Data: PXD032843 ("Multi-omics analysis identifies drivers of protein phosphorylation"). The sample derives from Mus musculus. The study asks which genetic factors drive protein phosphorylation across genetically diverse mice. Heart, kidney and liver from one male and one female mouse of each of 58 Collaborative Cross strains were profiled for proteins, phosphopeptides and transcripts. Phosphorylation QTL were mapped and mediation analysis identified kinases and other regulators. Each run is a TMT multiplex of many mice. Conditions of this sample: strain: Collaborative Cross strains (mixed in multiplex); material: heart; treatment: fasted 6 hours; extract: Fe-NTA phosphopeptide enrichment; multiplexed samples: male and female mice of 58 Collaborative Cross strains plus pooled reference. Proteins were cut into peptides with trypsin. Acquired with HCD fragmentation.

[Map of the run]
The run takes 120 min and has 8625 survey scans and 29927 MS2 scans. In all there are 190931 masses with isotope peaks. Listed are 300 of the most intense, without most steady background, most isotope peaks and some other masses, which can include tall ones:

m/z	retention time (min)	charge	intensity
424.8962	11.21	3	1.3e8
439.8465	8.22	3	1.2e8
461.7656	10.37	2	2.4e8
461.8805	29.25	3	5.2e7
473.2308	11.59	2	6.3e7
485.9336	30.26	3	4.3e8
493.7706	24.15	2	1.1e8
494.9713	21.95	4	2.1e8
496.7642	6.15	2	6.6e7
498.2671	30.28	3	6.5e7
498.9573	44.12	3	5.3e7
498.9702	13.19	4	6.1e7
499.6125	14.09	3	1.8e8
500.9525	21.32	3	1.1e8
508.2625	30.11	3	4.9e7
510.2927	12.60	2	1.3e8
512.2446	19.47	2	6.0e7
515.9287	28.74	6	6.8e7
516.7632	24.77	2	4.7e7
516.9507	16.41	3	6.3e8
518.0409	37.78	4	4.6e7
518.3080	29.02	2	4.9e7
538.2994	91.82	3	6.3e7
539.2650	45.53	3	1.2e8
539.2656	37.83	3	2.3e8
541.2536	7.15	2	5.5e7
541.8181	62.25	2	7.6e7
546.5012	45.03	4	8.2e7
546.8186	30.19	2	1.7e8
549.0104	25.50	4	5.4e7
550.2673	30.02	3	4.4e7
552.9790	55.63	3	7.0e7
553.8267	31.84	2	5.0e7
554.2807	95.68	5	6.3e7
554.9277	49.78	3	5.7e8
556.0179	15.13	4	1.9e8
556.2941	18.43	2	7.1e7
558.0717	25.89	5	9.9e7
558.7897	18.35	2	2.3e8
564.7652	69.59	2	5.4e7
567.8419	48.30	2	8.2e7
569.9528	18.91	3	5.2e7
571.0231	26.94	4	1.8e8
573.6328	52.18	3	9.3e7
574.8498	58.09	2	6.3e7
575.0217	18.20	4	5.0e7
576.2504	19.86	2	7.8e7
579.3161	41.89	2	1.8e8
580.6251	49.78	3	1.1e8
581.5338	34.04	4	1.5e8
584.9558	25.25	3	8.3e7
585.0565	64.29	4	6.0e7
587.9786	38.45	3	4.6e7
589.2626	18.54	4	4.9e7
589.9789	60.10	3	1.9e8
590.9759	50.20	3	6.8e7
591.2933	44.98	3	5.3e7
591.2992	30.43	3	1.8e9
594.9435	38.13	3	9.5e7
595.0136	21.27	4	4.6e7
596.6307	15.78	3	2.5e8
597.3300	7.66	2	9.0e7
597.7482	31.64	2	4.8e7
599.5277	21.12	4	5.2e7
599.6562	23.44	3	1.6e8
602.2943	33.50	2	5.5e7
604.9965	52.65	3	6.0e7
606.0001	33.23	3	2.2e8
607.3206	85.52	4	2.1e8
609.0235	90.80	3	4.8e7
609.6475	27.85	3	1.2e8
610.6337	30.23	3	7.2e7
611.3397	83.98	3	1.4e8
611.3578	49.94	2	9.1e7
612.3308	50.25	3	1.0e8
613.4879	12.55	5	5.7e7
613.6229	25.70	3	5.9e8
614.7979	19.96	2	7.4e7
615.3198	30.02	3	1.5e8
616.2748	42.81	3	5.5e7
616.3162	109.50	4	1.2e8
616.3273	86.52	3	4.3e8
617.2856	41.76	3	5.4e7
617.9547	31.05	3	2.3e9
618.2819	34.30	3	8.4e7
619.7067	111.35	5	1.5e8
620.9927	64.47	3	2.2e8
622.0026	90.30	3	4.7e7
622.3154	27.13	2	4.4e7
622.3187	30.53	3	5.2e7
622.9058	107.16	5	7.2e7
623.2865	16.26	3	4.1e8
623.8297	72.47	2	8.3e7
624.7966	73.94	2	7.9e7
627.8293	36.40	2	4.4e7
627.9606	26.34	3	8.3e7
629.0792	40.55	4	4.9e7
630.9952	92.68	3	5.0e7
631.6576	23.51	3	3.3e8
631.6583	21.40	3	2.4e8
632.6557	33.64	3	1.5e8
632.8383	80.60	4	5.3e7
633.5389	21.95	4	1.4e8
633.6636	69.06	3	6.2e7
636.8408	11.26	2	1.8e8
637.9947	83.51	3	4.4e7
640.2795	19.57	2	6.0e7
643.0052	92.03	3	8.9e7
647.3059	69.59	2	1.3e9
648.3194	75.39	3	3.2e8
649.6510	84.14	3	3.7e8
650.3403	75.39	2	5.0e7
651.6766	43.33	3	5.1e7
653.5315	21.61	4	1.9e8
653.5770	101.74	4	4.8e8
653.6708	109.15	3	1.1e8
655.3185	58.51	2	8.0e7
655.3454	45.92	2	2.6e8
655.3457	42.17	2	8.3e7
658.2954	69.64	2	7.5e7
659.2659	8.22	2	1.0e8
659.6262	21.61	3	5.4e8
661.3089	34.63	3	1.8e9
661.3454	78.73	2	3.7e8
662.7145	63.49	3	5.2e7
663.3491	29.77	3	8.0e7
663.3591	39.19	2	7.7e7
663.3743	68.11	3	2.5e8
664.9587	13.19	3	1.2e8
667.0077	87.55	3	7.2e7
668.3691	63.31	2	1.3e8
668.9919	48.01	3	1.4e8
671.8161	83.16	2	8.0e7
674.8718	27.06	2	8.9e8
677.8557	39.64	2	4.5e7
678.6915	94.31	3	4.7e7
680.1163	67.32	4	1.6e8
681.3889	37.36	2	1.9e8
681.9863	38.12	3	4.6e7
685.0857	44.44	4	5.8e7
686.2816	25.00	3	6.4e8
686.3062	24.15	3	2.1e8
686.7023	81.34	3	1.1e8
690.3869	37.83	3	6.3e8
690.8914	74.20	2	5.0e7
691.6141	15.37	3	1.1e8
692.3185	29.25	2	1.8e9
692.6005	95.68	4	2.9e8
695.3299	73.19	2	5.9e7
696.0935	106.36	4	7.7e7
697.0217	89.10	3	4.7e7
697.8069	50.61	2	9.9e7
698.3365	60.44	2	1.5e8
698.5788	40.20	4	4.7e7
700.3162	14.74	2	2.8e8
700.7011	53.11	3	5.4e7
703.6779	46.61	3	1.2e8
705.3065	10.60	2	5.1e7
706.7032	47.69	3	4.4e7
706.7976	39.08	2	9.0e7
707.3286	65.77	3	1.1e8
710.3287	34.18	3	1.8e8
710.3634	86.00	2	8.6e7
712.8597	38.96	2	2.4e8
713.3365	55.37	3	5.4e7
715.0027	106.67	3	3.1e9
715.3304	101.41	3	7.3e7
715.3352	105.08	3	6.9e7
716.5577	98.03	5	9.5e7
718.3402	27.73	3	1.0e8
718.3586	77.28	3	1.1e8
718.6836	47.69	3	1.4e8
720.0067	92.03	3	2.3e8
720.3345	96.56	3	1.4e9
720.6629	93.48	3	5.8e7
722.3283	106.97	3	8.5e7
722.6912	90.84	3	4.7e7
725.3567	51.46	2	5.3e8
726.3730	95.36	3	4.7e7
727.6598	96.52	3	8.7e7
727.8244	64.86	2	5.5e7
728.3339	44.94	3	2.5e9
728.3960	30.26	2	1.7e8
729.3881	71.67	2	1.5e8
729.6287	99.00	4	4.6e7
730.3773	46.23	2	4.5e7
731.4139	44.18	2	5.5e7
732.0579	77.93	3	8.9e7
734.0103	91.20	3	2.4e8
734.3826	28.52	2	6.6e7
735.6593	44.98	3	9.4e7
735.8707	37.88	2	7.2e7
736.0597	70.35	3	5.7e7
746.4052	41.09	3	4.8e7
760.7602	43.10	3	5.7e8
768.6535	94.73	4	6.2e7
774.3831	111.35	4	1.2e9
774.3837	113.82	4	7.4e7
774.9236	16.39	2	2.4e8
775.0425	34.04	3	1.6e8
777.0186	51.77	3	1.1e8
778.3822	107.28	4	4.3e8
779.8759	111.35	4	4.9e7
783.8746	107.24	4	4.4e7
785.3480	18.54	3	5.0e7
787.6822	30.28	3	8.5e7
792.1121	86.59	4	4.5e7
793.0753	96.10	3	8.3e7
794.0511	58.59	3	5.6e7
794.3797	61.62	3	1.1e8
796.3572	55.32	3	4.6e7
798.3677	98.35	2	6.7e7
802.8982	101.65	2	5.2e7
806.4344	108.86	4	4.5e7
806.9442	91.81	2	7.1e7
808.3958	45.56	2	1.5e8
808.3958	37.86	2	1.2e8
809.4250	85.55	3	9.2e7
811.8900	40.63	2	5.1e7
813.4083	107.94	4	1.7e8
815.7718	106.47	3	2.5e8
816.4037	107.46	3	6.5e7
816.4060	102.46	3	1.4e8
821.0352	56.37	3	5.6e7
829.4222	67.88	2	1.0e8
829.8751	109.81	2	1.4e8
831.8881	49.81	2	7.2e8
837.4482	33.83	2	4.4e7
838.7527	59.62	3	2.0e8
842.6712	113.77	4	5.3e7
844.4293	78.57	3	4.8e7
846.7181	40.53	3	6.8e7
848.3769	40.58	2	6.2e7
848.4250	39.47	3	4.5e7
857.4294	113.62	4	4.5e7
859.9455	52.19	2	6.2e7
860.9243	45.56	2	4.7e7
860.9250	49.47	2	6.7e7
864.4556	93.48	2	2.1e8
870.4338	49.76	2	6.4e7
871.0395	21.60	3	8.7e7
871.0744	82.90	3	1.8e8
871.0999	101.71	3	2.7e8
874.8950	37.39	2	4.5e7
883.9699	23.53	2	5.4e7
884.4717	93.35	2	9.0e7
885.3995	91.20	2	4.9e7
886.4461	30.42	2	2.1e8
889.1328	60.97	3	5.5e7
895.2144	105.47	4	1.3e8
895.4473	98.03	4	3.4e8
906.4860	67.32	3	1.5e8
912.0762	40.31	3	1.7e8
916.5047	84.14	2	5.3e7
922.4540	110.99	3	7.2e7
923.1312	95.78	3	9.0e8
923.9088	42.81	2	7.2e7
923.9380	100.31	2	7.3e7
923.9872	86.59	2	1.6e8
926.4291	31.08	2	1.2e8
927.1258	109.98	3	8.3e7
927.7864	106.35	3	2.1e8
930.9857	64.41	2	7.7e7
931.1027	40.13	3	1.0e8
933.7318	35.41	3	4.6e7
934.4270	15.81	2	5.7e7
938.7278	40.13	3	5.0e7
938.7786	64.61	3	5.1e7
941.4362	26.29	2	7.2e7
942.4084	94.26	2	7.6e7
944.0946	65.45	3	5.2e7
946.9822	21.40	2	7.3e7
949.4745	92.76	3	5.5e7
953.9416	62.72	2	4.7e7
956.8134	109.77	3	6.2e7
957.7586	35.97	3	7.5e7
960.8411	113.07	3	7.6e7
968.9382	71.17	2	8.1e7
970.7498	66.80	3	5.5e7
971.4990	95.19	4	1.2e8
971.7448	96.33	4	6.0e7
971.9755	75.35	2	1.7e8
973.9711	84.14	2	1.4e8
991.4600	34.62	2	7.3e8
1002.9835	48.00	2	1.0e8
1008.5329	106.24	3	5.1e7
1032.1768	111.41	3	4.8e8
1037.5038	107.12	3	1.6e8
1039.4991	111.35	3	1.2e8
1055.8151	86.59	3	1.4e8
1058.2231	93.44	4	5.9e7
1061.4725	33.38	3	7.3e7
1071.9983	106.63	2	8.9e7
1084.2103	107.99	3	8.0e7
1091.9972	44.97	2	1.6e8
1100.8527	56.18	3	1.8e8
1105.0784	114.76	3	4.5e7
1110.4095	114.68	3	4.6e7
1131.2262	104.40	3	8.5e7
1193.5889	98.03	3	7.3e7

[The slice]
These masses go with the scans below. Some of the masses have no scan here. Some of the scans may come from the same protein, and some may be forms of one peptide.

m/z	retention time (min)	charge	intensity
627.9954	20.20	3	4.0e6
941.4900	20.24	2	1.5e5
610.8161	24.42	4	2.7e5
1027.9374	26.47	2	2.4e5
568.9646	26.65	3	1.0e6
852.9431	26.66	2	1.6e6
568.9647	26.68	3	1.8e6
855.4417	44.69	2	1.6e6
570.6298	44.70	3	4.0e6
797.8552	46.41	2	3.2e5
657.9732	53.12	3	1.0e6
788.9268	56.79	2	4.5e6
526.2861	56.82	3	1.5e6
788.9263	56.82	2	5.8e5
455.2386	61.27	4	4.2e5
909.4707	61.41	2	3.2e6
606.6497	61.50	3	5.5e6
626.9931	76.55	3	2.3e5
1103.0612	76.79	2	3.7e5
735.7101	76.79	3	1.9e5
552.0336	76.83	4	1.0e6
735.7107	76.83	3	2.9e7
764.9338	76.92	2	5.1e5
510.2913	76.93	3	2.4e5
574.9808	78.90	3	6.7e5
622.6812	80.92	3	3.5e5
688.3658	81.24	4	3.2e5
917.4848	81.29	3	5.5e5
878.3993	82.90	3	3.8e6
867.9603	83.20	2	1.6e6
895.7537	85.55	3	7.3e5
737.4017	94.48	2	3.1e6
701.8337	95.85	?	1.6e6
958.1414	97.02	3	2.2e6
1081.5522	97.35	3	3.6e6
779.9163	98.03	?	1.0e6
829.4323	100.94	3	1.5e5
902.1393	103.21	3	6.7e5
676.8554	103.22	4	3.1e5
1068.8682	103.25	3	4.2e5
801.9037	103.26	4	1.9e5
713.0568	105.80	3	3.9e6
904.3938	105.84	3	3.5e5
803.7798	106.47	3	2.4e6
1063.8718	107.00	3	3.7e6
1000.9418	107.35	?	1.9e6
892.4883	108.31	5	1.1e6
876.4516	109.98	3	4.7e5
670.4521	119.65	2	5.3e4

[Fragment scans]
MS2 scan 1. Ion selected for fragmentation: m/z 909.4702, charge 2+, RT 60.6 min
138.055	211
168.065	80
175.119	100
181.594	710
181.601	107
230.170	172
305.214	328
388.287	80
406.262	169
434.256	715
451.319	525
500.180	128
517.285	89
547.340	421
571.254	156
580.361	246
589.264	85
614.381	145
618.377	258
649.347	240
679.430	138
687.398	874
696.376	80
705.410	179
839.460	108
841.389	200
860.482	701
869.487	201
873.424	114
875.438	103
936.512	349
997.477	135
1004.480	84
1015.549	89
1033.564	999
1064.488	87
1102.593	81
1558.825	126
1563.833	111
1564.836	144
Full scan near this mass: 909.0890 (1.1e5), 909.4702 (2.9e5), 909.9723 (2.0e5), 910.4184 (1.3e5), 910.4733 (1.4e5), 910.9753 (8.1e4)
Matches:
#1 (+304.21)-EIAS(+79.97)PPC(+57.02)VEK(+304.21): 99%
Assignments: whole tag 305.21 | a1 406.26 | b1 434.26 | y1 451.32 | y6 2+ 517.29 | b2 547.34 | y2 580.36 | b3 618.38 | y3 679.43 | b4-H3PO4 687.40 | y4 839.46 | prec-H3PO4 2+ 860.48 | y5 936.51 | y6-H2O 1015.55 | y6 1033.56 | y7-H3PO4 1102.59

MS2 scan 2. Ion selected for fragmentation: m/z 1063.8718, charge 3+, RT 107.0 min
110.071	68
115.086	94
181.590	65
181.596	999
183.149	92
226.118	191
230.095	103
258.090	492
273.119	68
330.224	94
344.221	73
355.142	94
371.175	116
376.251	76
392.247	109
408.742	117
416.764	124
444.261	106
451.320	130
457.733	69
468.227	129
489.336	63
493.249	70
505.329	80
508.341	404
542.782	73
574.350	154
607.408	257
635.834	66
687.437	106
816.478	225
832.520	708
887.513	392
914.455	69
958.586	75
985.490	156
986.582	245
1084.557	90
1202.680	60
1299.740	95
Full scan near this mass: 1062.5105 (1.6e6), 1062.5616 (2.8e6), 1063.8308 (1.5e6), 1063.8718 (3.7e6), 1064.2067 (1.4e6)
Matches:
#1 (+304.21)-SIS(+79.97)LEAVGSAGC(+57.02)EMLPC(+57.02)PIPQVGK(+304.21) isolated at M+1: 98%
Assignments: int. PQ 226.12 | int. PC(+57.02)-CO 230.10 | int. PC(+57.02) 258.09 | int. GSAG 273.12 | int. PC(+57.02)P 355.14 | int. LPC(+57.02) 371.18 | b1 392.25 | y5 2+ 416.76 | y1 451.32 | int. LPC(+57.02)P 468.23 | b2 505.33 | y2 508.34 | b3-H3PO4 574.35 | y3 607.41 | b4-H3PO4 687.44 | b5-H3PO4 816.48 | y5 832.52 | b6-H3PO4 887.51 | b5 914.46 | b6 985.49 | b7-H3PO4 986.58 | b7 1084.56 | y8 1202.68 | y9 1299.74

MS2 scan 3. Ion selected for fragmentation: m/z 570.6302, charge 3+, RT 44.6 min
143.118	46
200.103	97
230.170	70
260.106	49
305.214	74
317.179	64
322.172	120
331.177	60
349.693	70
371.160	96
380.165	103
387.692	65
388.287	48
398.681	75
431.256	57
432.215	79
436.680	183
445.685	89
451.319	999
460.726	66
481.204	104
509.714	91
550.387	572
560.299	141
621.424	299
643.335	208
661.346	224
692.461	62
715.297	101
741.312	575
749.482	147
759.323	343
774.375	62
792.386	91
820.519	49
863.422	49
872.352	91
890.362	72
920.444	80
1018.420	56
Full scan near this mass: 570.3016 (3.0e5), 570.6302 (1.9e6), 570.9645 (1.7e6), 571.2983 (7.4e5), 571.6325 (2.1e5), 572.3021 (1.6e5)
Matches:
#1 (+304.21)-GS(+79.97)ETMAGAAVK(+304.21): 99%
Assignments: int. AGA 200.10 | int. MAG 260.11 | whole tag 305.21 | b2-H3PO4 431.26 | y1 451.32 | y2 550.39 | b3-H3PO4 560.30 | y3 621.42 | b4-H3PO4 661.35 | y4 692.46 | b4-H2O 741.31 | y5 749.48 | b4 759.32 | b5-H3PO4 792.39 | y6 820.52 | b6-H3PO4 863.42 | b5-H2O 872.35 | b5 890.36 | b7-H3PO4 920.44 | b7 1018.42

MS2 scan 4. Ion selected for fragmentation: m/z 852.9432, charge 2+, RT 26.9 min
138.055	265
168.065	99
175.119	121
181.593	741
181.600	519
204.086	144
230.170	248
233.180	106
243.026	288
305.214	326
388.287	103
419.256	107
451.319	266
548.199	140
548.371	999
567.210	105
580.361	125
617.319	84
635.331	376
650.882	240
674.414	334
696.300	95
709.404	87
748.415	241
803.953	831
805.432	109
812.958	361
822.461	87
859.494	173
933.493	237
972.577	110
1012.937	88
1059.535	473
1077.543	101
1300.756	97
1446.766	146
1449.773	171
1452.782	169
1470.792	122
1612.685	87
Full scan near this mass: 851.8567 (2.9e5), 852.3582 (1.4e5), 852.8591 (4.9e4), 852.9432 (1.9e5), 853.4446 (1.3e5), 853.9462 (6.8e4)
Matches:
#1 (+304.21)-NSELGQGS(+79.97)PK(+304.21): 99%
Assignments: whole tag 305.21 | b1 419.26 | y1 451.32 | y2 548.37 | b3-H2O 617.32 | b3 635.33 | y4-H3PO4 674.41 | b4 748.42 | prec-H3PO4 2+ 803.95 | b5 805.43 | y6-H3PO4 859.49 | b6 933.49 | y7-H3PO4 972.58 | b8-H3PO4 1059.54

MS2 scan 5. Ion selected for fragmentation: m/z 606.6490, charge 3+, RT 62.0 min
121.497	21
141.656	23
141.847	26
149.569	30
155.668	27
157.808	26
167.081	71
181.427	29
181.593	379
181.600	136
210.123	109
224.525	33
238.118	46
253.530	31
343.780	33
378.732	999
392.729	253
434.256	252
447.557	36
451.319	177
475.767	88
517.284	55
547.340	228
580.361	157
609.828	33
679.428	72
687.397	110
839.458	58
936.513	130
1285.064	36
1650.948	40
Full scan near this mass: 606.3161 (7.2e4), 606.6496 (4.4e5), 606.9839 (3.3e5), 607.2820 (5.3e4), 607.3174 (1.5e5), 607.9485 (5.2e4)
The same neutral mass as scan 1, at another charge. Shared peaks include scan 1's b1, b2, y1, y2, y3, y4, y5 and y6 2+.
Matches:
#1 (+304.21)-EIAS(+79.97)PPC(+57.02)VEK(+304.21): 99%
Assignments: b1 434.26 | y1 451.32 | y6 2+ 517.28 | b2 547.34 | y2 580.36 | y3 679.43 | b4-H3PO4 687.40 | y4 839.46 | y5 936.51

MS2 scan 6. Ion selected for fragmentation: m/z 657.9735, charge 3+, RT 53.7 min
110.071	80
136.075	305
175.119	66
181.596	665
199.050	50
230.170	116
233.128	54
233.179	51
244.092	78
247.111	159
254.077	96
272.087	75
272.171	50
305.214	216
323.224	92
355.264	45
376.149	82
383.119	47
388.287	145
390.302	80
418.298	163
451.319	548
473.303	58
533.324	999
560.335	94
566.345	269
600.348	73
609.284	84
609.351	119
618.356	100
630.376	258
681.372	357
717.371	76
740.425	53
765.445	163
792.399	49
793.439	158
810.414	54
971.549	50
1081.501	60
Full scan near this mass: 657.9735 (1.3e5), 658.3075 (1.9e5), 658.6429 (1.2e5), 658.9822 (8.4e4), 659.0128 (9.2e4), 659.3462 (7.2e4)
Matches:
#1 (+304.21)-LDPYDS(+79.97)SEDDK(+304.21): 55%
#2 (+304.21)-LDPYDSS(+79.97)EDDK(+304.21): 40%
Assignments under the best match: Imm-Y 136.08 | whole tag 305.21 | int. DPY 376.15 | a1 390.30 | b1 418.30 | y1 451.32 | b2 533.32 | y2 566.35 | b3 630.38 | y3 681.37 | a4 765.45 | y4-H2O 792.40 | b4 793.44 | y4 810.41 | y7-H3PO4 1081.50

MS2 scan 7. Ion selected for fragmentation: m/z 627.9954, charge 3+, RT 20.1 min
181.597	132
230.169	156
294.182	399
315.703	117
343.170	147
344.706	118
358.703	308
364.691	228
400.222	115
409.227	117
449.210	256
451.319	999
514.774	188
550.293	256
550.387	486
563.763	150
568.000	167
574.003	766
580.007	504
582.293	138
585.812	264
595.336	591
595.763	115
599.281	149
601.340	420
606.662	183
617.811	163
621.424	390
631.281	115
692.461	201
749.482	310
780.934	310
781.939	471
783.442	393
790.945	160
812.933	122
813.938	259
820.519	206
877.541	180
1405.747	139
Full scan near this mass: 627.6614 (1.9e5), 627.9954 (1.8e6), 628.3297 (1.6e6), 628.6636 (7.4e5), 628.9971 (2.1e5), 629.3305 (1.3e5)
Relative to scan 3, the neutral mass is about 172.10 Da heavier. Shared peaks include scan 3's y1, y2, y3, y4, y5 and y6.
Matches:
#1 (+304.21)-RGS(+79.97)ETM(+15.99)AGAAVK(+304.21): 99%
Assignments: b3-H3PO4 2+ 294.18 | b3 2+ 343.17 | b4-H3PO4 2+ 358.70 | b5-H3PO4 2+ 409.23 | b5-H2O 2+ 449.21 | y1 451.32 | y2 550.39 | b9-H3PO4 2+ 582.29 | prec-H3PO4 3+ 595.34 | b8 2+ 595.76 | prec-CH4SO 3+ 606.66 | b10-H3PO4 2+ 617.81 | y3 621.42 | b9 2+ 631.28 | y4 692.46 | y5 749.48 | y6 820.52

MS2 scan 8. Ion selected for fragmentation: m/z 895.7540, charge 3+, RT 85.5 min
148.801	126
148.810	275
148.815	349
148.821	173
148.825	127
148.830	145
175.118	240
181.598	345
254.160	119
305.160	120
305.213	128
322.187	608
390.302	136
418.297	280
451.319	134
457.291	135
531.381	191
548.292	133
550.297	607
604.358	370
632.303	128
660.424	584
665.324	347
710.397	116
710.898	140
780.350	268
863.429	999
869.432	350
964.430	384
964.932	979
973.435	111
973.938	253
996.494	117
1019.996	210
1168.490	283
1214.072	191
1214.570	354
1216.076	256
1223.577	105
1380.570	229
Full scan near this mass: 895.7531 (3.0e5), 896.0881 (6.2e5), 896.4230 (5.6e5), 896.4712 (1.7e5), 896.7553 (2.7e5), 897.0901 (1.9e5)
Matches:
#1 (+304.21)-ILEPRPQS(+79.97)PDLC(+57.02)DDDVEFR: 99%
Assignments: y1 175.12 | int. PR 254.16 | y2-NH3 305.16 | whole tag 305.21 | y2 322.19 | a1 390.30 | b1 418.30 | b5 2+ 457.29 | b2 531.38 | y4 550.30 | b8-H3PO4 2+ 604.36 | b3 660.42 | y5 665.32 | b10-H3PO4 2+ 710.40 | b10-H3PO4 2+ isotope 710.90 | y6 780.35 | y16-H3PO4 2+ 964.43 | y9 1168.49 | y11 1380.57

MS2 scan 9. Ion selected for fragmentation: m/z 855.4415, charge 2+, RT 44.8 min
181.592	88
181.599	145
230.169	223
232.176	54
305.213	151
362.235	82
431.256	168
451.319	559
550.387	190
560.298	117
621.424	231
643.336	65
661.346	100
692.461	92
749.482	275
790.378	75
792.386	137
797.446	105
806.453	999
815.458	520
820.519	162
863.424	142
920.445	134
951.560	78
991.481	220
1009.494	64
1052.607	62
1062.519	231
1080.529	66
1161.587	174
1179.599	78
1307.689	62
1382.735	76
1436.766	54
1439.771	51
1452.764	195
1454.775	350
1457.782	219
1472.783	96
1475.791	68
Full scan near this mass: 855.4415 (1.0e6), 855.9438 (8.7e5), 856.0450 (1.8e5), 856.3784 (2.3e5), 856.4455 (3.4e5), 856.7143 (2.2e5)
The same neutral mass as scan 3, in a different charge state and at about the same time. The peaks in common include scan 3's y1, y2, y3, y4, y5 and y6.
Matches:
#1 (+304.21)-GS(+79.97)ETMAGAAVK(+304.21): 99%
Assignments: whole tag 305.21 | b1 362.24 | b2-H3PO4 431.26 | y1 451.32 | y2 550.39 | b3-H3PO4 560.30 | y3 621.42 | b4-H3PO4 661.35 | y4 692.46 | y5 749.48 | b5-H3PO4 792.39 | prec-H3PO4 2+ 806.45 | y6 820.52 | b6-H3PO4 863.42 | b7-H3PO4 920.45 | y7 951.56 | b8-H3PO4 991.48 | y8 1052.61 | b9-H3PO4 1062.52 | b10-H3PO4 1161.59

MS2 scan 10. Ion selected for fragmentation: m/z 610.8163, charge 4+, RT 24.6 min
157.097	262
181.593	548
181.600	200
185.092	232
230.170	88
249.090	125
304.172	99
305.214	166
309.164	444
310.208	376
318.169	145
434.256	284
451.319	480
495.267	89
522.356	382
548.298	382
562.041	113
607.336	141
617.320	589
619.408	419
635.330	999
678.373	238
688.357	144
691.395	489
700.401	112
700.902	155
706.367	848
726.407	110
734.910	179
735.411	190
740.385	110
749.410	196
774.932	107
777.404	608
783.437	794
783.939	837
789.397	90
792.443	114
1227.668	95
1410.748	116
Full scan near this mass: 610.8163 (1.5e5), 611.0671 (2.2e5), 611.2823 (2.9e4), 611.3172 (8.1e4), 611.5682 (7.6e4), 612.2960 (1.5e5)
Matches:
#1 (+304.21)-ENSAAPSPGRPQSAS(+79.97)PAK(+304.21): 80%
#2 (+304.21)-ENSAAPSPGRPQS(+79.97)ASPAK(+304.21): 15%
Assignments under the best match: int. PS-CO 157.10 | int. PS 185.09 | whole tag 305.21 | y3 2+ 310.21 | b1 434.26 | y1 451.32 | int. PSPGR 495.27 | y2 522.36 | b2 548.30 | a3 607.34 | b3-H2O 617.32 | y3 619.41 | b3 635.33 | a4 678.37 | b4-H2O 688.36 | y11-H3PO4 2+ 691.40 | b4 706.37 | y12-H3PO4 2+ 734.91 | y12-H3PO4 2+ isotope 735.41 | y11 2+ 740.39 | a5 749.41 | b5 777.40 | y13-H3PO4 2+ 783.44 | y13-H3PO4 2+ isotope 783.94

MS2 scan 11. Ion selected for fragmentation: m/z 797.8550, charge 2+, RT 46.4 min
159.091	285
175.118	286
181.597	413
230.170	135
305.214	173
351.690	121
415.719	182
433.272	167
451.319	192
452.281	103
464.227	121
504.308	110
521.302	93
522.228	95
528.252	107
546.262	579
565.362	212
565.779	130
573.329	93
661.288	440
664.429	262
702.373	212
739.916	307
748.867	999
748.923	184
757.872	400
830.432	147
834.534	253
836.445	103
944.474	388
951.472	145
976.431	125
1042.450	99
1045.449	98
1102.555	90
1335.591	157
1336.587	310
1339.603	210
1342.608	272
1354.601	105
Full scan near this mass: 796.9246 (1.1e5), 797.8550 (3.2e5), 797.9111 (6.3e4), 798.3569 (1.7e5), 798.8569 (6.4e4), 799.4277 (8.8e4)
Matches:
#1 (+304.21)-FS(+79.97)LSDDQNER: 98%
Assignments: y1 175.12 | whole tag 305.21 | b1 452.28 | b2-H3PO4 521.30 | y4-H2O 528.25 | y4 546.26 | y5 661.29 | prec-H3PO4 2+ 748.87 | b5-H3PO4 836.45 | b6-H3PO4 951.47 | y8 976.43 | y9-H3PO4 1045.45

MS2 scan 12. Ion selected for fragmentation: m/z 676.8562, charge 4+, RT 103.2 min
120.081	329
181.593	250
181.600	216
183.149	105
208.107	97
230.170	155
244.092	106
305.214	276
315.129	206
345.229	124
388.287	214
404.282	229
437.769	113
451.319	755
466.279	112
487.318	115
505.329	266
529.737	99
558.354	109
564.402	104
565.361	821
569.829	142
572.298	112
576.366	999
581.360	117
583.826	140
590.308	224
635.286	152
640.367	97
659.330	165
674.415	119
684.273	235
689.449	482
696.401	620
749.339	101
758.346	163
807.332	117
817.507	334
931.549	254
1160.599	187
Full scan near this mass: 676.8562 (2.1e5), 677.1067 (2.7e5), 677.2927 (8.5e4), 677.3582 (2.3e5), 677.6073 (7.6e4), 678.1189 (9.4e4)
Matches:
#1 (+304.21)-VTALQGGC(+57.02)S(+79.97)PLLAQDIMNK(+304.21): 99%
Assignments: int. QD 244.09 | whole tag 305.21 | int. AQD 315.13 | b1 404.28 | y1 451.32 | b2-H2O 487.32 | b2 505.33 | b3-H2O 558.35 | y2 565.36 | b3 576.37 | b4 689.45 | y3 696.40 | b5 817.51 | b7 931.55 | b9-H3PO4 1160.60

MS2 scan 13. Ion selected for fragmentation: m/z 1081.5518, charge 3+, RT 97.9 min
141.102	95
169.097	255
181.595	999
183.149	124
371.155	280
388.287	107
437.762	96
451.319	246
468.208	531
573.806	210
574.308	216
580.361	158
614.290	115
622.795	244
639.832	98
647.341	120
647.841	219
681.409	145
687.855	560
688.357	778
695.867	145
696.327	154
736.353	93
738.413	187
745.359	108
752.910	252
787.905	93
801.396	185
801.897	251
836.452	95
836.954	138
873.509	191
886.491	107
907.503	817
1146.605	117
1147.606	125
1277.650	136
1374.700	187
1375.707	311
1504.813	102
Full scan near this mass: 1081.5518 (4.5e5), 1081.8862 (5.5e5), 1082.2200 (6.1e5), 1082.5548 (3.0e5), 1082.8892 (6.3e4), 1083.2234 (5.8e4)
Matches:
#1 (+304.21)-LTRES(+79.97)GTDFPIPAVPPGTDPETEK(+304.21): 55%
#2 (+304.21)-LTRESGT(+79.97)DFPIPAVPPGTDPETEK(+304.21): 25%
#3 (+304.21)-LT(+79.97)RESGTDFPIPAVPPGTDPETEK(+304.21): 20%
Assignments under the best match: int. PA-CO 141.10 | int. PA 169.10 | int. PGTD 371.16 | y1 451.32 | int. PPGTD 468.21 | b8-H3PO4 2+ 573.81 | b8-H3PO4 2+ isotope 574.31 | y2 580.36 | b8 2+ 622.80 | b9-H3PO4 2+ 647.34 | y3 681.41 | y10 2+ 687.86 | y10 2+ isotope 688.36 | b10-H3PO4 2+ 695.87 | b9 2+ 696.33 | b11 2+ 801.40 | b11 2+ isotope 801.90 | b13-H3PO4 2+ 836.45 | b13-H3PO4 2+ isotope 836.95 | b5-H3PO4 873.51 | y5 907.50 | b8-H3PO4 1146.61 | b8-H3PO4 isotope 1147.61 | y9 1277.65 | y10 1374.70 | y10 isotope 1375.71

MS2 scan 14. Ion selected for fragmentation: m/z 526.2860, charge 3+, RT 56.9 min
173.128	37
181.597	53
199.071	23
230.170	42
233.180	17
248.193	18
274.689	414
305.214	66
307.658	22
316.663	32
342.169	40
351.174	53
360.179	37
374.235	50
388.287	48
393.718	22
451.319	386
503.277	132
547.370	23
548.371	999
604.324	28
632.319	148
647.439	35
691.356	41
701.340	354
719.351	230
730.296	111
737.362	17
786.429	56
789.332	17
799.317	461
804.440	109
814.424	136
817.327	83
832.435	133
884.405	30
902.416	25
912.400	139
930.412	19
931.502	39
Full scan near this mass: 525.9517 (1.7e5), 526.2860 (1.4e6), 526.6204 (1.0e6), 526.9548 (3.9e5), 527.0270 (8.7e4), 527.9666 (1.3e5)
Matches:
#1 (+304.21)-S(+79.97)EESIVPK(+304.21): 99%
Assignments: y2 2+ 274.69 | whole tag 305.21 | y1 451.32 | b2-H3PO4 503.28 | y2 548.37 | b3-H3PO4 632.32 | y3 647.44 | b4-H3PO4 719.35 | b3 730.30 | a4 789.33 | b4-H2O 799.32 | b4 817.33 | b5-H3PO4 832.44 | a5 902.42 | b5-H2O 912.40 | b5 930.41 | b6-H3PO4 931.50

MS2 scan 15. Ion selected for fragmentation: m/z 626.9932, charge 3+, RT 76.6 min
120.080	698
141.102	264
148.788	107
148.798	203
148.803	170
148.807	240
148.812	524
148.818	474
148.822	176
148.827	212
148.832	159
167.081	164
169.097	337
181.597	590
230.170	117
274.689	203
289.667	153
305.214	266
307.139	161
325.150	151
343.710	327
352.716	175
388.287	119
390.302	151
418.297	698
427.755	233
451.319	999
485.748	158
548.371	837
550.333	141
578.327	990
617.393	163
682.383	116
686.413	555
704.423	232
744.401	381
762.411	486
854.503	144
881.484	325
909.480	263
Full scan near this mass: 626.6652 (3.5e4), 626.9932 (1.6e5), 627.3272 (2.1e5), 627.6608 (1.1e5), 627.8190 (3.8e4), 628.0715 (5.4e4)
Matches:
#1 (+304.21)-LC(+57.02)PSFPASS(+79.97)PK(+304.21): 95%
Assignments: Imm-F 120.08 | int. PA-CO 141.10 | int. PA 169.10 | y2 2+ 274.69 | whole tag 305.21 | y4-H3PO4 2+ 352.72 | a1 390.30 | b1 418.30 | y1 451.32 | y6 2+ 485.75 | y2 548.37 | a2 550.33 | b2 578.33 | y3-H3PO4 617.39 | y4-H3PO4 704.42 | b4-H2O 744.40 | b4 762.41 | a5 881.48 | b5 909.48

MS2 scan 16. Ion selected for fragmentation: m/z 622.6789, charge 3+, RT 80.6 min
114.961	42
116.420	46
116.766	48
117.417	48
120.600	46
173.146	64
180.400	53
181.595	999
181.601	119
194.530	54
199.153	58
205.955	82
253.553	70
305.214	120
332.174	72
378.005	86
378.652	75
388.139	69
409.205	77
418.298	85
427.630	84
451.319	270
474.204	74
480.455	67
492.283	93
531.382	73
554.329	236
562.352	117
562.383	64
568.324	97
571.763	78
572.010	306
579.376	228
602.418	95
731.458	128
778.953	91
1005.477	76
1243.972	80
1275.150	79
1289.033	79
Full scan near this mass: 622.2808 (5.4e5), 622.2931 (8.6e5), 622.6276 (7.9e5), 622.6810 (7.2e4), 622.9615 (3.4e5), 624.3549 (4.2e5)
Matches:
#1 (+304.21)-LIAEGT(+79.97)M(+15.99)VTVK(+304.21): 25%
#2 (+304.21)-LIAEGTM(+15.99)VT(+79.97)VK(+304.21): 20%
Assignments under the best match: whole tag 305.21 | b1 418.30 | y1 451.32 | b2 531.38 | b3 602.42 | b4 731.46

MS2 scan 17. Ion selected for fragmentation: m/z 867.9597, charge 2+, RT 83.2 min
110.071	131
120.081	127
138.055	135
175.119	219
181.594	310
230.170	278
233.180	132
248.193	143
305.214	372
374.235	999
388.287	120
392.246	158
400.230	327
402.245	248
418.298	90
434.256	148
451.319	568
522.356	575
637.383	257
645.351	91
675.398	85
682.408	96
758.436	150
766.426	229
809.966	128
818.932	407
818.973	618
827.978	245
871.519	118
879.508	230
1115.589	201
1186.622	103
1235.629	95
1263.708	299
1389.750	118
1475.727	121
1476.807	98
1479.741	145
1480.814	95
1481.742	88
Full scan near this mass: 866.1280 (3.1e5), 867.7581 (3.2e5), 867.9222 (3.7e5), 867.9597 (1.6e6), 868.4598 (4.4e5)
Matches:
#1 (+304.21)-S(+79.97)PSSLLEDAK(+304.21): 90%
Assignments: whole tag 305.21 | y1 451.32 | y2 522.36 | y3 637.38 | b4-H3PO4 645.35 | b5-H3PO4 758.44 | y4 766.43 | prec-H3PO4 2+ 818.97 | b6-H3PO4 871.52 | y5 879.51 | b8-H3PO4 1115.59 | b9-H3PO4 1186.62 | y9 1263.71

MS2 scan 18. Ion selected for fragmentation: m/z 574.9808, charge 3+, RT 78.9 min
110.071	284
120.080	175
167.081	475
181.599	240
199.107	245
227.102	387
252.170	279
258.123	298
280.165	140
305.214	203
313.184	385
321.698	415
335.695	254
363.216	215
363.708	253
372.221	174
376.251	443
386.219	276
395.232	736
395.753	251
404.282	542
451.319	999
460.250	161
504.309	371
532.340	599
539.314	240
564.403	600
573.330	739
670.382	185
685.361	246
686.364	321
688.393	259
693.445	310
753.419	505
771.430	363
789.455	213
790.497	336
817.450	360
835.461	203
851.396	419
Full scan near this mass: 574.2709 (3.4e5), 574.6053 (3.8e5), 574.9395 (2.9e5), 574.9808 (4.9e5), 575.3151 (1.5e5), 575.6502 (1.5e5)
Matches:
#1 (+304.21)-VQS(+79.97)SFPEIK(+304.21): 60%
#2 (+304.21)-VQSS(+79.97)FPEIK(+304.21): 40%
Assignments under the best match: Imm-F 120.08 | whole tag 305.21 | y4 2+ 395.75 | b1 404.28 | y1 451.32 | b2 532.34 | y2 564.40 | b4-H3PO4 688.39 | y3 693.45 | y4 790.50 | b5-H3PO4 835.46

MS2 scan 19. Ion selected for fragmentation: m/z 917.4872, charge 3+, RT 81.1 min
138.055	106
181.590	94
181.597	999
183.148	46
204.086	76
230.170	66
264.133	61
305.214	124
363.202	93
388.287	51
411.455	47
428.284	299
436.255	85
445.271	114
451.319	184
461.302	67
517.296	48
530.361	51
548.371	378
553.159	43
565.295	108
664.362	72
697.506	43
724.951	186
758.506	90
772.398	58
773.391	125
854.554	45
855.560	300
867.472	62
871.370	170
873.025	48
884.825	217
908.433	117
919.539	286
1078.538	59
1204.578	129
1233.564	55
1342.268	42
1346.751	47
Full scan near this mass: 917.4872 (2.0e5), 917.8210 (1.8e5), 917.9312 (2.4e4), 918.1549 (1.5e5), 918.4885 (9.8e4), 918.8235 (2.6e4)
Matches:
#1 (+304.21)-MEVEDGLGS(+79.97)PK(+304.21)PEEIK(+304.21): 99%
Assignments: whole tag 305.21 | b1 436.26 | y1 451.32 | b2 565.30 | b3 664.36 | y7 2+ 724.95 | b11-H3PO4 2+ 867.47 | y11-H3PO4 2+ 873.03 | prec-H3PO4 3+ 884.83 | b5 908.43 | y5 919.54 | b7 1078.54 | b9-H3PO4 1204.58

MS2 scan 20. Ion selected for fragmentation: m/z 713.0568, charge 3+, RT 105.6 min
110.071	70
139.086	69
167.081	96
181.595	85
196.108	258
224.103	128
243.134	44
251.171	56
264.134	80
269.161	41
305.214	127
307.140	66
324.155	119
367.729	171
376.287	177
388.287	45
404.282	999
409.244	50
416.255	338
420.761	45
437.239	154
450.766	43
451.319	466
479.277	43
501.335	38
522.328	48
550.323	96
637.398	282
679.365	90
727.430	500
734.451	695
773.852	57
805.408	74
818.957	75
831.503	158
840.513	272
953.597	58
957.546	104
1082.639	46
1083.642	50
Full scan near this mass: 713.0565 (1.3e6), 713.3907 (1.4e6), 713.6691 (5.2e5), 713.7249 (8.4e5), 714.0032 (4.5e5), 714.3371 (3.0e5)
Matches:
#1 (+304.21)-VPPELLEGS(+79.97)PPWK(+304.21): 99%
Assignments: int. EL 243.13 | whole tag 305.21 | int. PPE 324.16 | y3 2+ 367.73 | a1 376.29 | b1 404.28 | y4 2+ 416.26 | int. PPEL 437.24 | y5-H3PO4 2+ 450.77 | y1 451.32 | y6-H3PO4 2+ 479.28 | b2 501.34 | int. PPELL 550.32 | y2 637.40 | int. PPELLE 679.37 | b4 727.43 | y3 734.45 | y4 831.50 | b5 840.51 | b6 953.60 | y6-H3PO4 957.55 | b7 1082.64 | b7 isotope 1083.64

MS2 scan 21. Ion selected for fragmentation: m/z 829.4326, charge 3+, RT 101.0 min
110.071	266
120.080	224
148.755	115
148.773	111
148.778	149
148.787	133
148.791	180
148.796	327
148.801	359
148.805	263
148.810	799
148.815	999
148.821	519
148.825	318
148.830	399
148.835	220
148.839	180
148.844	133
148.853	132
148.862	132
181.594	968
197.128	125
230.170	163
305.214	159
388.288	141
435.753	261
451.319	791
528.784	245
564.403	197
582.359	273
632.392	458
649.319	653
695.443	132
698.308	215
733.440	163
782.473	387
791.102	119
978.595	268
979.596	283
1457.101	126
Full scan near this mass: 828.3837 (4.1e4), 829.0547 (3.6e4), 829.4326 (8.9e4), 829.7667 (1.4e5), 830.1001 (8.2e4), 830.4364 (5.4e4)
Matches:
#1 (+304.21)-VLDTHADS(+79.97)GDLPVSLMK(+304.21): 99%
Assignments: Imm-H 110.07 | whole tag 305.21 | b5 2+ 435.75 | y1 451.32 | b7 2+ 528.78 | y2 582.36 | b3 632.39 | b10-H3PO4 2+ 649.32 | y3 695.44 | b10 2+ 698.31 | b4 733.44 | y4 782.47 | y6 978.60 | y6 isotope 979.60

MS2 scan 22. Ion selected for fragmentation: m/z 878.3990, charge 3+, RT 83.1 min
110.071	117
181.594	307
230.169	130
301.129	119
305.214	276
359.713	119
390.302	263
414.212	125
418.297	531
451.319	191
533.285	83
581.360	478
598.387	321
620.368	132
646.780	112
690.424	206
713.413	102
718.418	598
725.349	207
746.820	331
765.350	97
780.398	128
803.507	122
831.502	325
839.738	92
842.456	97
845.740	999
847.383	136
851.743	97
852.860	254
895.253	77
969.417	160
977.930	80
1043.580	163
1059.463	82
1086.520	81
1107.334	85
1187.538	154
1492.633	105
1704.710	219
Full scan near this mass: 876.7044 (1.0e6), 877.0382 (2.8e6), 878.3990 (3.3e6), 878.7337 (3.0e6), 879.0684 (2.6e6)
Matches:
#1 (+304.21)-IYQ(+0.98)FPDC(+57.02)DSDEDEDFK(+304.21) isolated at M+1: 80%
#2 (+304.21)-IYQFPDC(+57.02)DSDEDEDFK(+304.21) isolated at M+2: 5%
Assignments under the best match: whole tag 305.21 | a1 390.30 | b1 418.30 | y1 451.32 | b2 581.36 | y2 598.39 | y3 713.41 | y4 842.46 | y6 1086.52

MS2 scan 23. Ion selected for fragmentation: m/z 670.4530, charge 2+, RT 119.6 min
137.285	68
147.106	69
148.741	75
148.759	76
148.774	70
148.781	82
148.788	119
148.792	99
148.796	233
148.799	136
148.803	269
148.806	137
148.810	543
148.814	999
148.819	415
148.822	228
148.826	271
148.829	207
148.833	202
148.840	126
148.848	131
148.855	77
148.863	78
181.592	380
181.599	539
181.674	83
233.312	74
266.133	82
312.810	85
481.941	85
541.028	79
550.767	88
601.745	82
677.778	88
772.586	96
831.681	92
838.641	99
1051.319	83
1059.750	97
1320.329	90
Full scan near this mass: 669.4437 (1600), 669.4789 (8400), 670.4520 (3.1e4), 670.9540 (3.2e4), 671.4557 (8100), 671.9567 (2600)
Matches: unknown

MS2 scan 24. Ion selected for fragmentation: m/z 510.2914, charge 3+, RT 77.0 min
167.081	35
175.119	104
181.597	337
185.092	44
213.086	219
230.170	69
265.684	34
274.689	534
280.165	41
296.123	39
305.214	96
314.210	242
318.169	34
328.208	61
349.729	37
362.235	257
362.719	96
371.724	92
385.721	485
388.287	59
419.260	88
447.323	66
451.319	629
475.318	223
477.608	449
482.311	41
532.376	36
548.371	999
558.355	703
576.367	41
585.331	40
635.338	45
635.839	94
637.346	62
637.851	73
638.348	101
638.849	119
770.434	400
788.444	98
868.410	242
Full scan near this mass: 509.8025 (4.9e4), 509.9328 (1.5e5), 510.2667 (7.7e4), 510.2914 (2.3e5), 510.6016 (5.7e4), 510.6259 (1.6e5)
Matches:
#1 (+304.21)-GLT(+79.97)PDLPK(+304.21): 99%
Assignments: int. PD-CO 185.09 | int. PD 213.09 | y2 2+ 274.69 | whole tag 305.21 | b1 362.24 | a2 447.32 | y1 451.32 | b2 475.32 | y2 548.37 | b3-H3PO4 558.36 | b5-H3PO4 770.43 | b5 868.41

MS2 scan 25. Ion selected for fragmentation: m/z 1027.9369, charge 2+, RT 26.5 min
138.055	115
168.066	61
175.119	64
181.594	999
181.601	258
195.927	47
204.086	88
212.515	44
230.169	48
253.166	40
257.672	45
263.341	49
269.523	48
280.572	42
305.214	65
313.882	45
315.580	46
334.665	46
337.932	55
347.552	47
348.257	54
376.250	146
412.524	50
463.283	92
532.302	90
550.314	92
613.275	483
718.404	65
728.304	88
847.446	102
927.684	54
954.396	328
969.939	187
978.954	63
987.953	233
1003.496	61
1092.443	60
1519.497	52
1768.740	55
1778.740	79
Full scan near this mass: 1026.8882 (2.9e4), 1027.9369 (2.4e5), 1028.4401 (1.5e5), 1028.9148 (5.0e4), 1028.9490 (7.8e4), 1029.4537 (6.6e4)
Matches:
#1 (+304.21)-ASSPAESS(+79.97)PEDSGYMR: 85%
#2 (+304.21)-ASSPAES(+79.97)SPEDSGYMR: 15%
Assignments under the best match: y1 175.12 | whole tag 305.21 | a1 348.26 | b1 376.25 | b2 463.28 | b3-H2O 532.30 | b3 550.31 | y5 613.28 | b5 718.40 | y6 728.30 | b6 847.45 | y8 954.40 | prec-H3PO4 2+ 978.95 | b8-H3PO4 1003.50

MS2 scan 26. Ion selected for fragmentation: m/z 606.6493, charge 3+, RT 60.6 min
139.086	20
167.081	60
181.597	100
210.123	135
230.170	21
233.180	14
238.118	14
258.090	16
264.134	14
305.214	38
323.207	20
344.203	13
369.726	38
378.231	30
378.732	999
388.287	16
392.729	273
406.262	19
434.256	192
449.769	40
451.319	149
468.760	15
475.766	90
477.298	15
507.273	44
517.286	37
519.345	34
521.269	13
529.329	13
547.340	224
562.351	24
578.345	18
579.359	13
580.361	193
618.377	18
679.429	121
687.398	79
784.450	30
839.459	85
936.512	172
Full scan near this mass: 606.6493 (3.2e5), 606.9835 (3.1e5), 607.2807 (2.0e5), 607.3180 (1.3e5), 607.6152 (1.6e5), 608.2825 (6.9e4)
The same neutral mass as scan 1, at another charge and at about the same time. Recurring here: that scan's b2, b3, y1, y2, y3, y4, y5 and y6 2+.
Matches:
#1 (+304.21)-EIAS(+79.97)PPC(+57.02)VEK(+304.21): 99%
Assignments: int. PC(+57.02) 258.09 | whole tag 305.21 | a1 406.26 | b1 434.26 | y1 451.32 | y5 2+ 468.76 | y6 2+ 517.29 | a2 519.35 | b2-H2O 529.33 | b2 547.34 | y2-H2O 562.35 | y2 580.36 | b3 618.38 | y3 679.43 | b4-H3PO4 687.40 | b5-H3PO4 784.45 | y4 839.46 | y5 936.51

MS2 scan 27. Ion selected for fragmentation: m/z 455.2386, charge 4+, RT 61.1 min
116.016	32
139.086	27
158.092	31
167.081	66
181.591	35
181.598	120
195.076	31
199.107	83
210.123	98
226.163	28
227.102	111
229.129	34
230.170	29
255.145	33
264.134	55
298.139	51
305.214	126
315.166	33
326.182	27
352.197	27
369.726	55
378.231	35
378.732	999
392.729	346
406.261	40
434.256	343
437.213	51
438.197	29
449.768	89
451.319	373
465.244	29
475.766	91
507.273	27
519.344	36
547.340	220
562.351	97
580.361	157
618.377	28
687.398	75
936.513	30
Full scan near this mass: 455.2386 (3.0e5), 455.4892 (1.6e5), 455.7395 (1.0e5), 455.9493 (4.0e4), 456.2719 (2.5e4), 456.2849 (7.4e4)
Same neutral mass as scan 5, in a different charge state. Recurring here: that scan's b1, b2, y1, y2 and y5.
Matches:
#1 (+304.21)-EIAS(+79.97)PPC(+57.02)VEK(+304.21): 99%
Assignments: y1 2+ 226.16 | whole tag 305.21 | a1 406.26 | b1 434.26 | y1 451.32 | a2 519.34 | b2 547.34 | y2-H2O 562.35 | y2 580.36 | b3 618.38 | b4-H3PO4 687.40 | y5 936.51

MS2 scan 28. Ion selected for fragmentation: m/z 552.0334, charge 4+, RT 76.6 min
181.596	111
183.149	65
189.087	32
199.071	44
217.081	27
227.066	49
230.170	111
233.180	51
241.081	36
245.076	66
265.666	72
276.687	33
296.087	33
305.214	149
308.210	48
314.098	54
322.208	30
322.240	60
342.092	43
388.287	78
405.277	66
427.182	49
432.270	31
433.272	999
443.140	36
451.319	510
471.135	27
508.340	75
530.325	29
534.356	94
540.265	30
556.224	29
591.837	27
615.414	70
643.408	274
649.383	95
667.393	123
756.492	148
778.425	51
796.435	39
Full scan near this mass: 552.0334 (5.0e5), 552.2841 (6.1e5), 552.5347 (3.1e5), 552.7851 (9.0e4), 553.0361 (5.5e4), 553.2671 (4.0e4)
Matches:
#1 (+304.21)-QPLLLS(+79.97)EDEEDTK(+304.21): 99%
Assignments: int. DT-CO 189.09 | int. DT-H2O 199.07 | int. DT 217.08 | int. ED-H2O 227.07 | int. ED 245.08 | y2 2+ 276.69 | whole tag 305.21 | a1 405.28 | b1 433.27 | y1 451.32 | b2 530.33 | y2-H2O 534.36 | a3 615.41 | b3 643.41 | y3-H2O 649.38 | y3 667.39 | b4 756.49 | y4-H2O 778.43 | y4 796.44

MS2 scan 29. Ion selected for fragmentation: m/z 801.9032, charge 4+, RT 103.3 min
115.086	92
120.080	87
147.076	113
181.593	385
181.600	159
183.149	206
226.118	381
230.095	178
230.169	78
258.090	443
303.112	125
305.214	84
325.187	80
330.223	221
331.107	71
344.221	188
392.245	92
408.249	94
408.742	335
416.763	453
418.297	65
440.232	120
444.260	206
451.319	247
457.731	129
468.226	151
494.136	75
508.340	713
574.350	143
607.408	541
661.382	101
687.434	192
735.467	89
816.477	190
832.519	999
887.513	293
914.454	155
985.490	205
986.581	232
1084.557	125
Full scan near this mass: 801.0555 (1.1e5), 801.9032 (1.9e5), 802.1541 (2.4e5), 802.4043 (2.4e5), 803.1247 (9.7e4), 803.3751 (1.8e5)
Matches:
#1 (+304.21)-SIS(+79.97)LEAVGSAGC(+57.02)EM(+15.99)LPC(+57.02)PIPQVGK(+304.21): 90%
Assignments: int. PQ 226.12 | int. PC(+57.02)-CO 230.10 | int. PC(+57.02) 258.09 | whole tag 305.21 | int. PQV 325.19 | b1 392.25 | y5-NH3 2+ 408.25 | y5 2+ 416.76 | y1 451.32 | int. LPC(+57.02)P 468.23 | int. GC(+57.02)EM(+15.99) 494.14 | y2 508.34 | b3-H3PO4 574.35 | y3 607.41 | b4-H3PO4 687.43 | y4 735.47 | b5-H3PO4 816.48 | y5 832.52 | b6-H3PO4 887.51 | b5 914.45 | b6 985.49 | b7-H3PO4 986.58 | b7 1084.56

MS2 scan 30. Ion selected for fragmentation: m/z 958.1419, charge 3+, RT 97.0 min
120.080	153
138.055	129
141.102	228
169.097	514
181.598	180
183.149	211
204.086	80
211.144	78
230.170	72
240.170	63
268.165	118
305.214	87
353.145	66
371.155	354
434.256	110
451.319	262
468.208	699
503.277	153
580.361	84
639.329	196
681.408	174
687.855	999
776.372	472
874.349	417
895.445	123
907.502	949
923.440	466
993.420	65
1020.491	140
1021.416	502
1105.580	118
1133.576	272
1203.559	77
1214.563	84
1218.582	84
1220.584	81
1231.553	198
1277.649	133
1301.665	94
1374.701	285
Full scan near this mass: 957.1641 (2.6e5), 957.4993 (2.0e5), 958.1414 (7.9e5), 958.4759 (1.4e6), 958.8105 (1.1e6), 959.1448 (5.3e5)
Matches:
#1 (+304.21)-ES(+79.97)GTDFPIPAVPPGTDPETEK(+304.21): 70%
#2 (+304.21)-ESGT(+79.97)DFPIPAVPPGTDPETEK(+304.21): 25%
Assignments under the best match: Imm-F 120.08 | int. PA-CO 141.10 | int. PA 169.10 | int. PI-CO 183.15 | int. PI 211.14 | int. PAV 268.17 | whole tag 305.21 | int. PGTD 371.16 | b1 434.26 | y1 451.32 | int. PPGTD 468.21 | b2-H3PO4 503.28 | y2 580.36 | y9 2+ 639.33 | y3 681.41 | y10 2+ 687.86 | b5-H3PO4 776.37 | b5 874.35 | y5 907.50 | b6-H3PO4 923.44 | a6 993.42 | b7-H3PO4 1020.49 | b6 1021.42 | b8-H3PO4 1133.58 | a8 1203.56 | b8 1231.55 | y9 1277.65 | b10-H3PO4 1301.67 | y10 1374.70

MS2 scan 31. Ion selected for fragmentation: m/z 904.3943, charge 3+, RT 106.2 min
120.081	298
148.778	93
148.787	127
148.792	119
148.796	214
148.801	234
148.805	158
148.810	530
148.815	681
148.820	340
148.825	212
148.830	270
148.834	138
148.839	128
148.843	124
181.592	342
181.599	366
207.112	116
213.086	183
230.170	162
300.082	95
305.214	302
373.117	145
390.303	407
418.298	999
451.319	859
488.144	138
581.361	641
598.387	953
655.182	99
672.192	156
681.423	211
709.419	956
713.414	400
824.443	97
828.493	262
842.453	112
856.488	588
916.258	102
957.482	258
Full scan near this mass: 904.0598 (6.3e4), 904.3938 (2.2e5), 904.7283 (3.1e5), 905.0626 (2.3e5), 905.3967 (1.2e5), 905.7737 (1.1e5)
Matches:
#1 (+304.21)-IYQFPDC(+57.02)DS(+79.97)DEDEDFK(+304.21): 99%
Assignments: Imm-F 120.08 | int. PD 213.09 | whole tag 305.21 | int. PDC(+57.02) 373.12 | a1 390.30 | b1 418.30 | y1 451.32 | int. PDC(+57.02)D 488.14 | b2 581.36 | y2 598.39 | a3 681.42 | b3 709.42 | y3 713.41 | y4-H2O 824.44 | a4 828.49 | y4 842.45 | b4 856.49 | y5 957.48

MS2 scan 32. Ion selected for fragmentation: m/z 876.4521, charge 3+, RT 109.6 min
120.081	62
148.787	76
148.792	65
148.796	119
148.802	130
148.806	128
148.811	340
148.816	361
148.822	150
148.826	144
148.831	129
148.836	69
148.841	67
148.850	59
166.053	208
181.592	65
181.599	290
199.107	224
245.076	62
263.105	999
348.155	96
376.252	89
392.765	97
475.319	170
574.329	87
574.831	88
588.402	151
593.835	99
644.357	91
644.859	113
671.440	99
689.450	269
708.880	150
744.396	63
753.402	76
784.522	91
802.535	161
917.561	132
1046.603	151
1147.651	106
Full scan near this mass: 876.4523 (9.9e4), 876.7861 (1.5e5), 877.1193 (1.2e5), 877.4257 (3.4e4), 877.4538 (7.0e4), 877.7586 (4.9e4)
Matches: not identified

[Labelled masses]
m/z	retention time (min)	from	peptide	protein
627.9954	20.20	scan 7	(+304.21)-RGS(+79.97)ETM(+15.99)AGAAVK(+304.21)	Naxe
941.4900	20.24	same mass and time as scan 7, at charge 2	(+304.21)-RGS(+79.97)ETM(+15.99)AGAAVK(+304.21)	Naxe
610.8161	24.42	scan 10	(+304.21)-ENSAAPSPGRPQSAS(+79.97)PAK(+304.21) (site uncertain)	Palm
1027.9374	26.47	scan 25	(+304.21)-ASSPAESS(+79.97)PEDSGYMR (site uncertain)	Irs2
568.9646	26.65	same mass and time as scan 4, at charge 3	(+304.21)-NSELGQGS(+79.97)PK(+304.21)	Map4
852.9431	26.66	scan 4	(+304.21)-NSELGQGS(+79.97)PK(+304.21)	Map4
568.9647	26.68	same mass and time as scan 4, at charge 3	(+304.21)-NSELGQGS(+79.97)PK(+304.21)	Map4
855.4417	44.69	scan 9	(+304.21)-GS(+79.97)ETMAGAAVK(+304.21)	Naxe
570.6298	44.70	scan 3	(+304.21)-GS(+79.97)ETMAGAAVK(+304.21)	Naxe
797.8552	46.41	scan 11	(+304.21)-FS(+79.97)LSDDQNER	Map4
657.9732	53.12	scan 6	(+304.21)-LDPYDS(+79.97)SEDDK(+304.21) (site uncertain)	Septin4
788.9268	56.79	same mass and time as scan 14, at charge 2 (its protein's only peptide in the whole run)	(+304.21)-S(+79.97)EESIVPK(+304.21)	Ermap (rests on one peptide)
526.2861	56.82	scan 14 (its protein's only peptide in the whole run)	(+304.21)-S(+79.97)EESIVPK(+304.21)	Ermap (rests on one peptide)
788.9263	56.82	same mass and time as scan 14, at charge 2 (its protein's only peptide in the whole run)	(+304.21)-S(+79.97)EESIVPK(+304.21)	Ermap (rests on one peptide)
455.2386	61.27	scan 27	(+304.21)-EIAS(+79.97)PPC(+57.02)VEK(+304.21)	Map4
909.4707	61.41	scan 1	(+304.21)-EIAS(+79.97)PPC(+57.02)VEK(+304.21)	Map4
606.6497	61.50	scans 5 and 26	(+304.21)-EIAS(+79.97)PPC(+57.02)VEK(+304.21)	Map4
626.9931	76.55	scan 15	(+304.21)-LC(+57.02)PSFPASS(+79.97)PK(+304.21)	Irs2
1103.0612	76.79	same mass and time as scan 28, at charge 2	(+304.21)-QPLLLS(+79.97)EDEEDTK(+304.21)	Eif3c
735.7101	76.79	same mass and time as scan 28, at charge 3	(+304.21)-QPLLLS(+79.97)EDEEDTK(+304.21)	Eif3c
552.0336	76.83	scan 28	(+304.21)-QPLLLS(+79.97)EDEEDTK(+304.21)	Eif3c
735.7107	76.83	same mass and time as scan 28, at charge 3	(+304.21)-QPLLLS(+79.97)EDEEDTK(+304.21)	Eif3c
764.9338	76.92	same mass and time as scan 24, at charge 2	(+304.21)-GLT(+79.97)PDLPK(+304.21)	Map4
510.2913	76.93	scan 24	(+304.21)-GLT(+79.97)PDLPK(+304.21)	Map4
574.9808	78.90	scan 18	(+304.21)-VQS(+79.97)SFPEIK(+304.21) (site uncertain)	Map4
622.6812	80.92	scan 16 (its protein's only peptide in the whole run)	(+304.21)-LIAEGT(+79.97)M(+15.99)VTVK(+304.21) (only a guess)	Helz2, if the peptide is right (rests on one peptide)
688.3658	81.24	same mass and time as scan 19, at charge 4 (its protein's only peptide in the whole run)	(+304.21)-MEVEDGLGS(+79.97)PK(+304.21)PEEIK(+304.21)	Med13l (rests on one peptide)
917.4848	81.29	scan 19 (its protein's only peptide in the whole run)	(+304.21)-MEVEDGLGS(+79.97)PK(+304.21)PEEIK(+304.21)	Med13l (rests on one peptide)
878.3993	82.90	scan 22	(+304.21)-IYQ(+0.98)FPDC(+57.02)DSDEDEDFK(+304.21) isolated at M+1 (uncertain)	Septin4
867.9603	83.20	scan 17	(+304.21)-S(+79.97)PSSLLEDAK(+304.21)	Abl2
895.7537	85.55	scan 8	(+304.21)-ILEPRPQS(+79.97)PDLC(+57.02)DDDVEFR	Septin4
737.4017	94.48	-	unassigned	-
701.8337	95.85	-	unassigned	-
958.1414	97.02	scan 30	(+304.21)-ES(+79.97)GTDFPIPAVPPGTDPETEK(+304.21) (site uncertain)	Septin4
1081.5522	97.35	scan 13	(+304.21)-LTRES(+79.97)GTDFPIPAVPPGTDPETEK(+304.21) (site uncertain)	Septin4
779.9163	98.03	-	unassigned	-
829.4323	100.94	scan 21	(+304.21)-VLDTHADS(+79.97)GDLPVSLMK(+304.21)	Map4
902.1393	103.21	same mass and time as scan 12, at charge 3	(+304.21)-VTALQGGC(+57.02)S(+79.97)PLLAQDIMNK(+304.21)	Map4
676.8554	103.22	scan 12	(+304.21)-VTALQGGC(+57.02)S(+79.97)PLLAQDIMNK(+304.21)	Map4
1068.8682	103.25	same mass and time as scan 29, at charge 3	(+304.21)-SIS(+79.97)LEAVGSAGC(+57.02)EM(+15.99)LPC(+57.02)PIPQVGK(+304.21)	Map4
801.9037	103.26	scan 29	(+304.21)-SIS(+79.97)LEAVGSAGC(+57.02)EM(+15.99)LPC(+57.02)PIPQVGK(+304.21)	Map4
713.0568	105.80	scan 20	(+304.21)-VPPELLEGS(+79.97)PPWK(+304.21)	Map4
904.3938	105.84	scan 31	(+304.21)-IYQFPDC(+57.02)DS(+79.97)DEDEDFK(+304.21)	Septin4
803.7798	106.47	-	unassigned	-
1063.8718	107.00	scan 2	(+304.21)-SIS(+79.97)LEAVGSAGC(+57.02)EMLPC(+57.02)PIPQVGK(+304.21) isolated at M+1	Map4
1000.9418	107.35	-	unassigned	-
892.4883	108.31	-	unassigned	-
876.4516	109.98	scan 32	unassigned	-
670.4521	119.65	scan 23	unassigned	-

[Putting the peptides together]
- Scans 1, 2, 4, 5, 11, 12, 18, 20, 21, 24, 26, 27 and 29: 9 peptides of Microtubule-associated protein (Map4, A0A0G2JFH2). These scans cover residues 64-76, 282-300, 567-576, 587-596, 698-706, 748-771, 909-925, 950-959 and 1076-1083 of its 1441 residues.
- Scans 3, 7 and 9: 2 peptides of NAD(P)H-hydrate epimerase (Naxe, Q8K4Z3). These scans cover residues 41-52 of its 282 residues.
- Scans 6, 8, 13, 22, 30 and 31: 5 peptides of Septin-4 (Septin4, P28661). These scans cover residues 61-79, 112-122, 317-332 and 428-451 of its 478 residues.
- Scans 15 and 25: 2 peptides of Insulin receptor substrate 2 (Irs2, P81122). These scans cover residues 608-618 and 721-736 of its 1321 residues.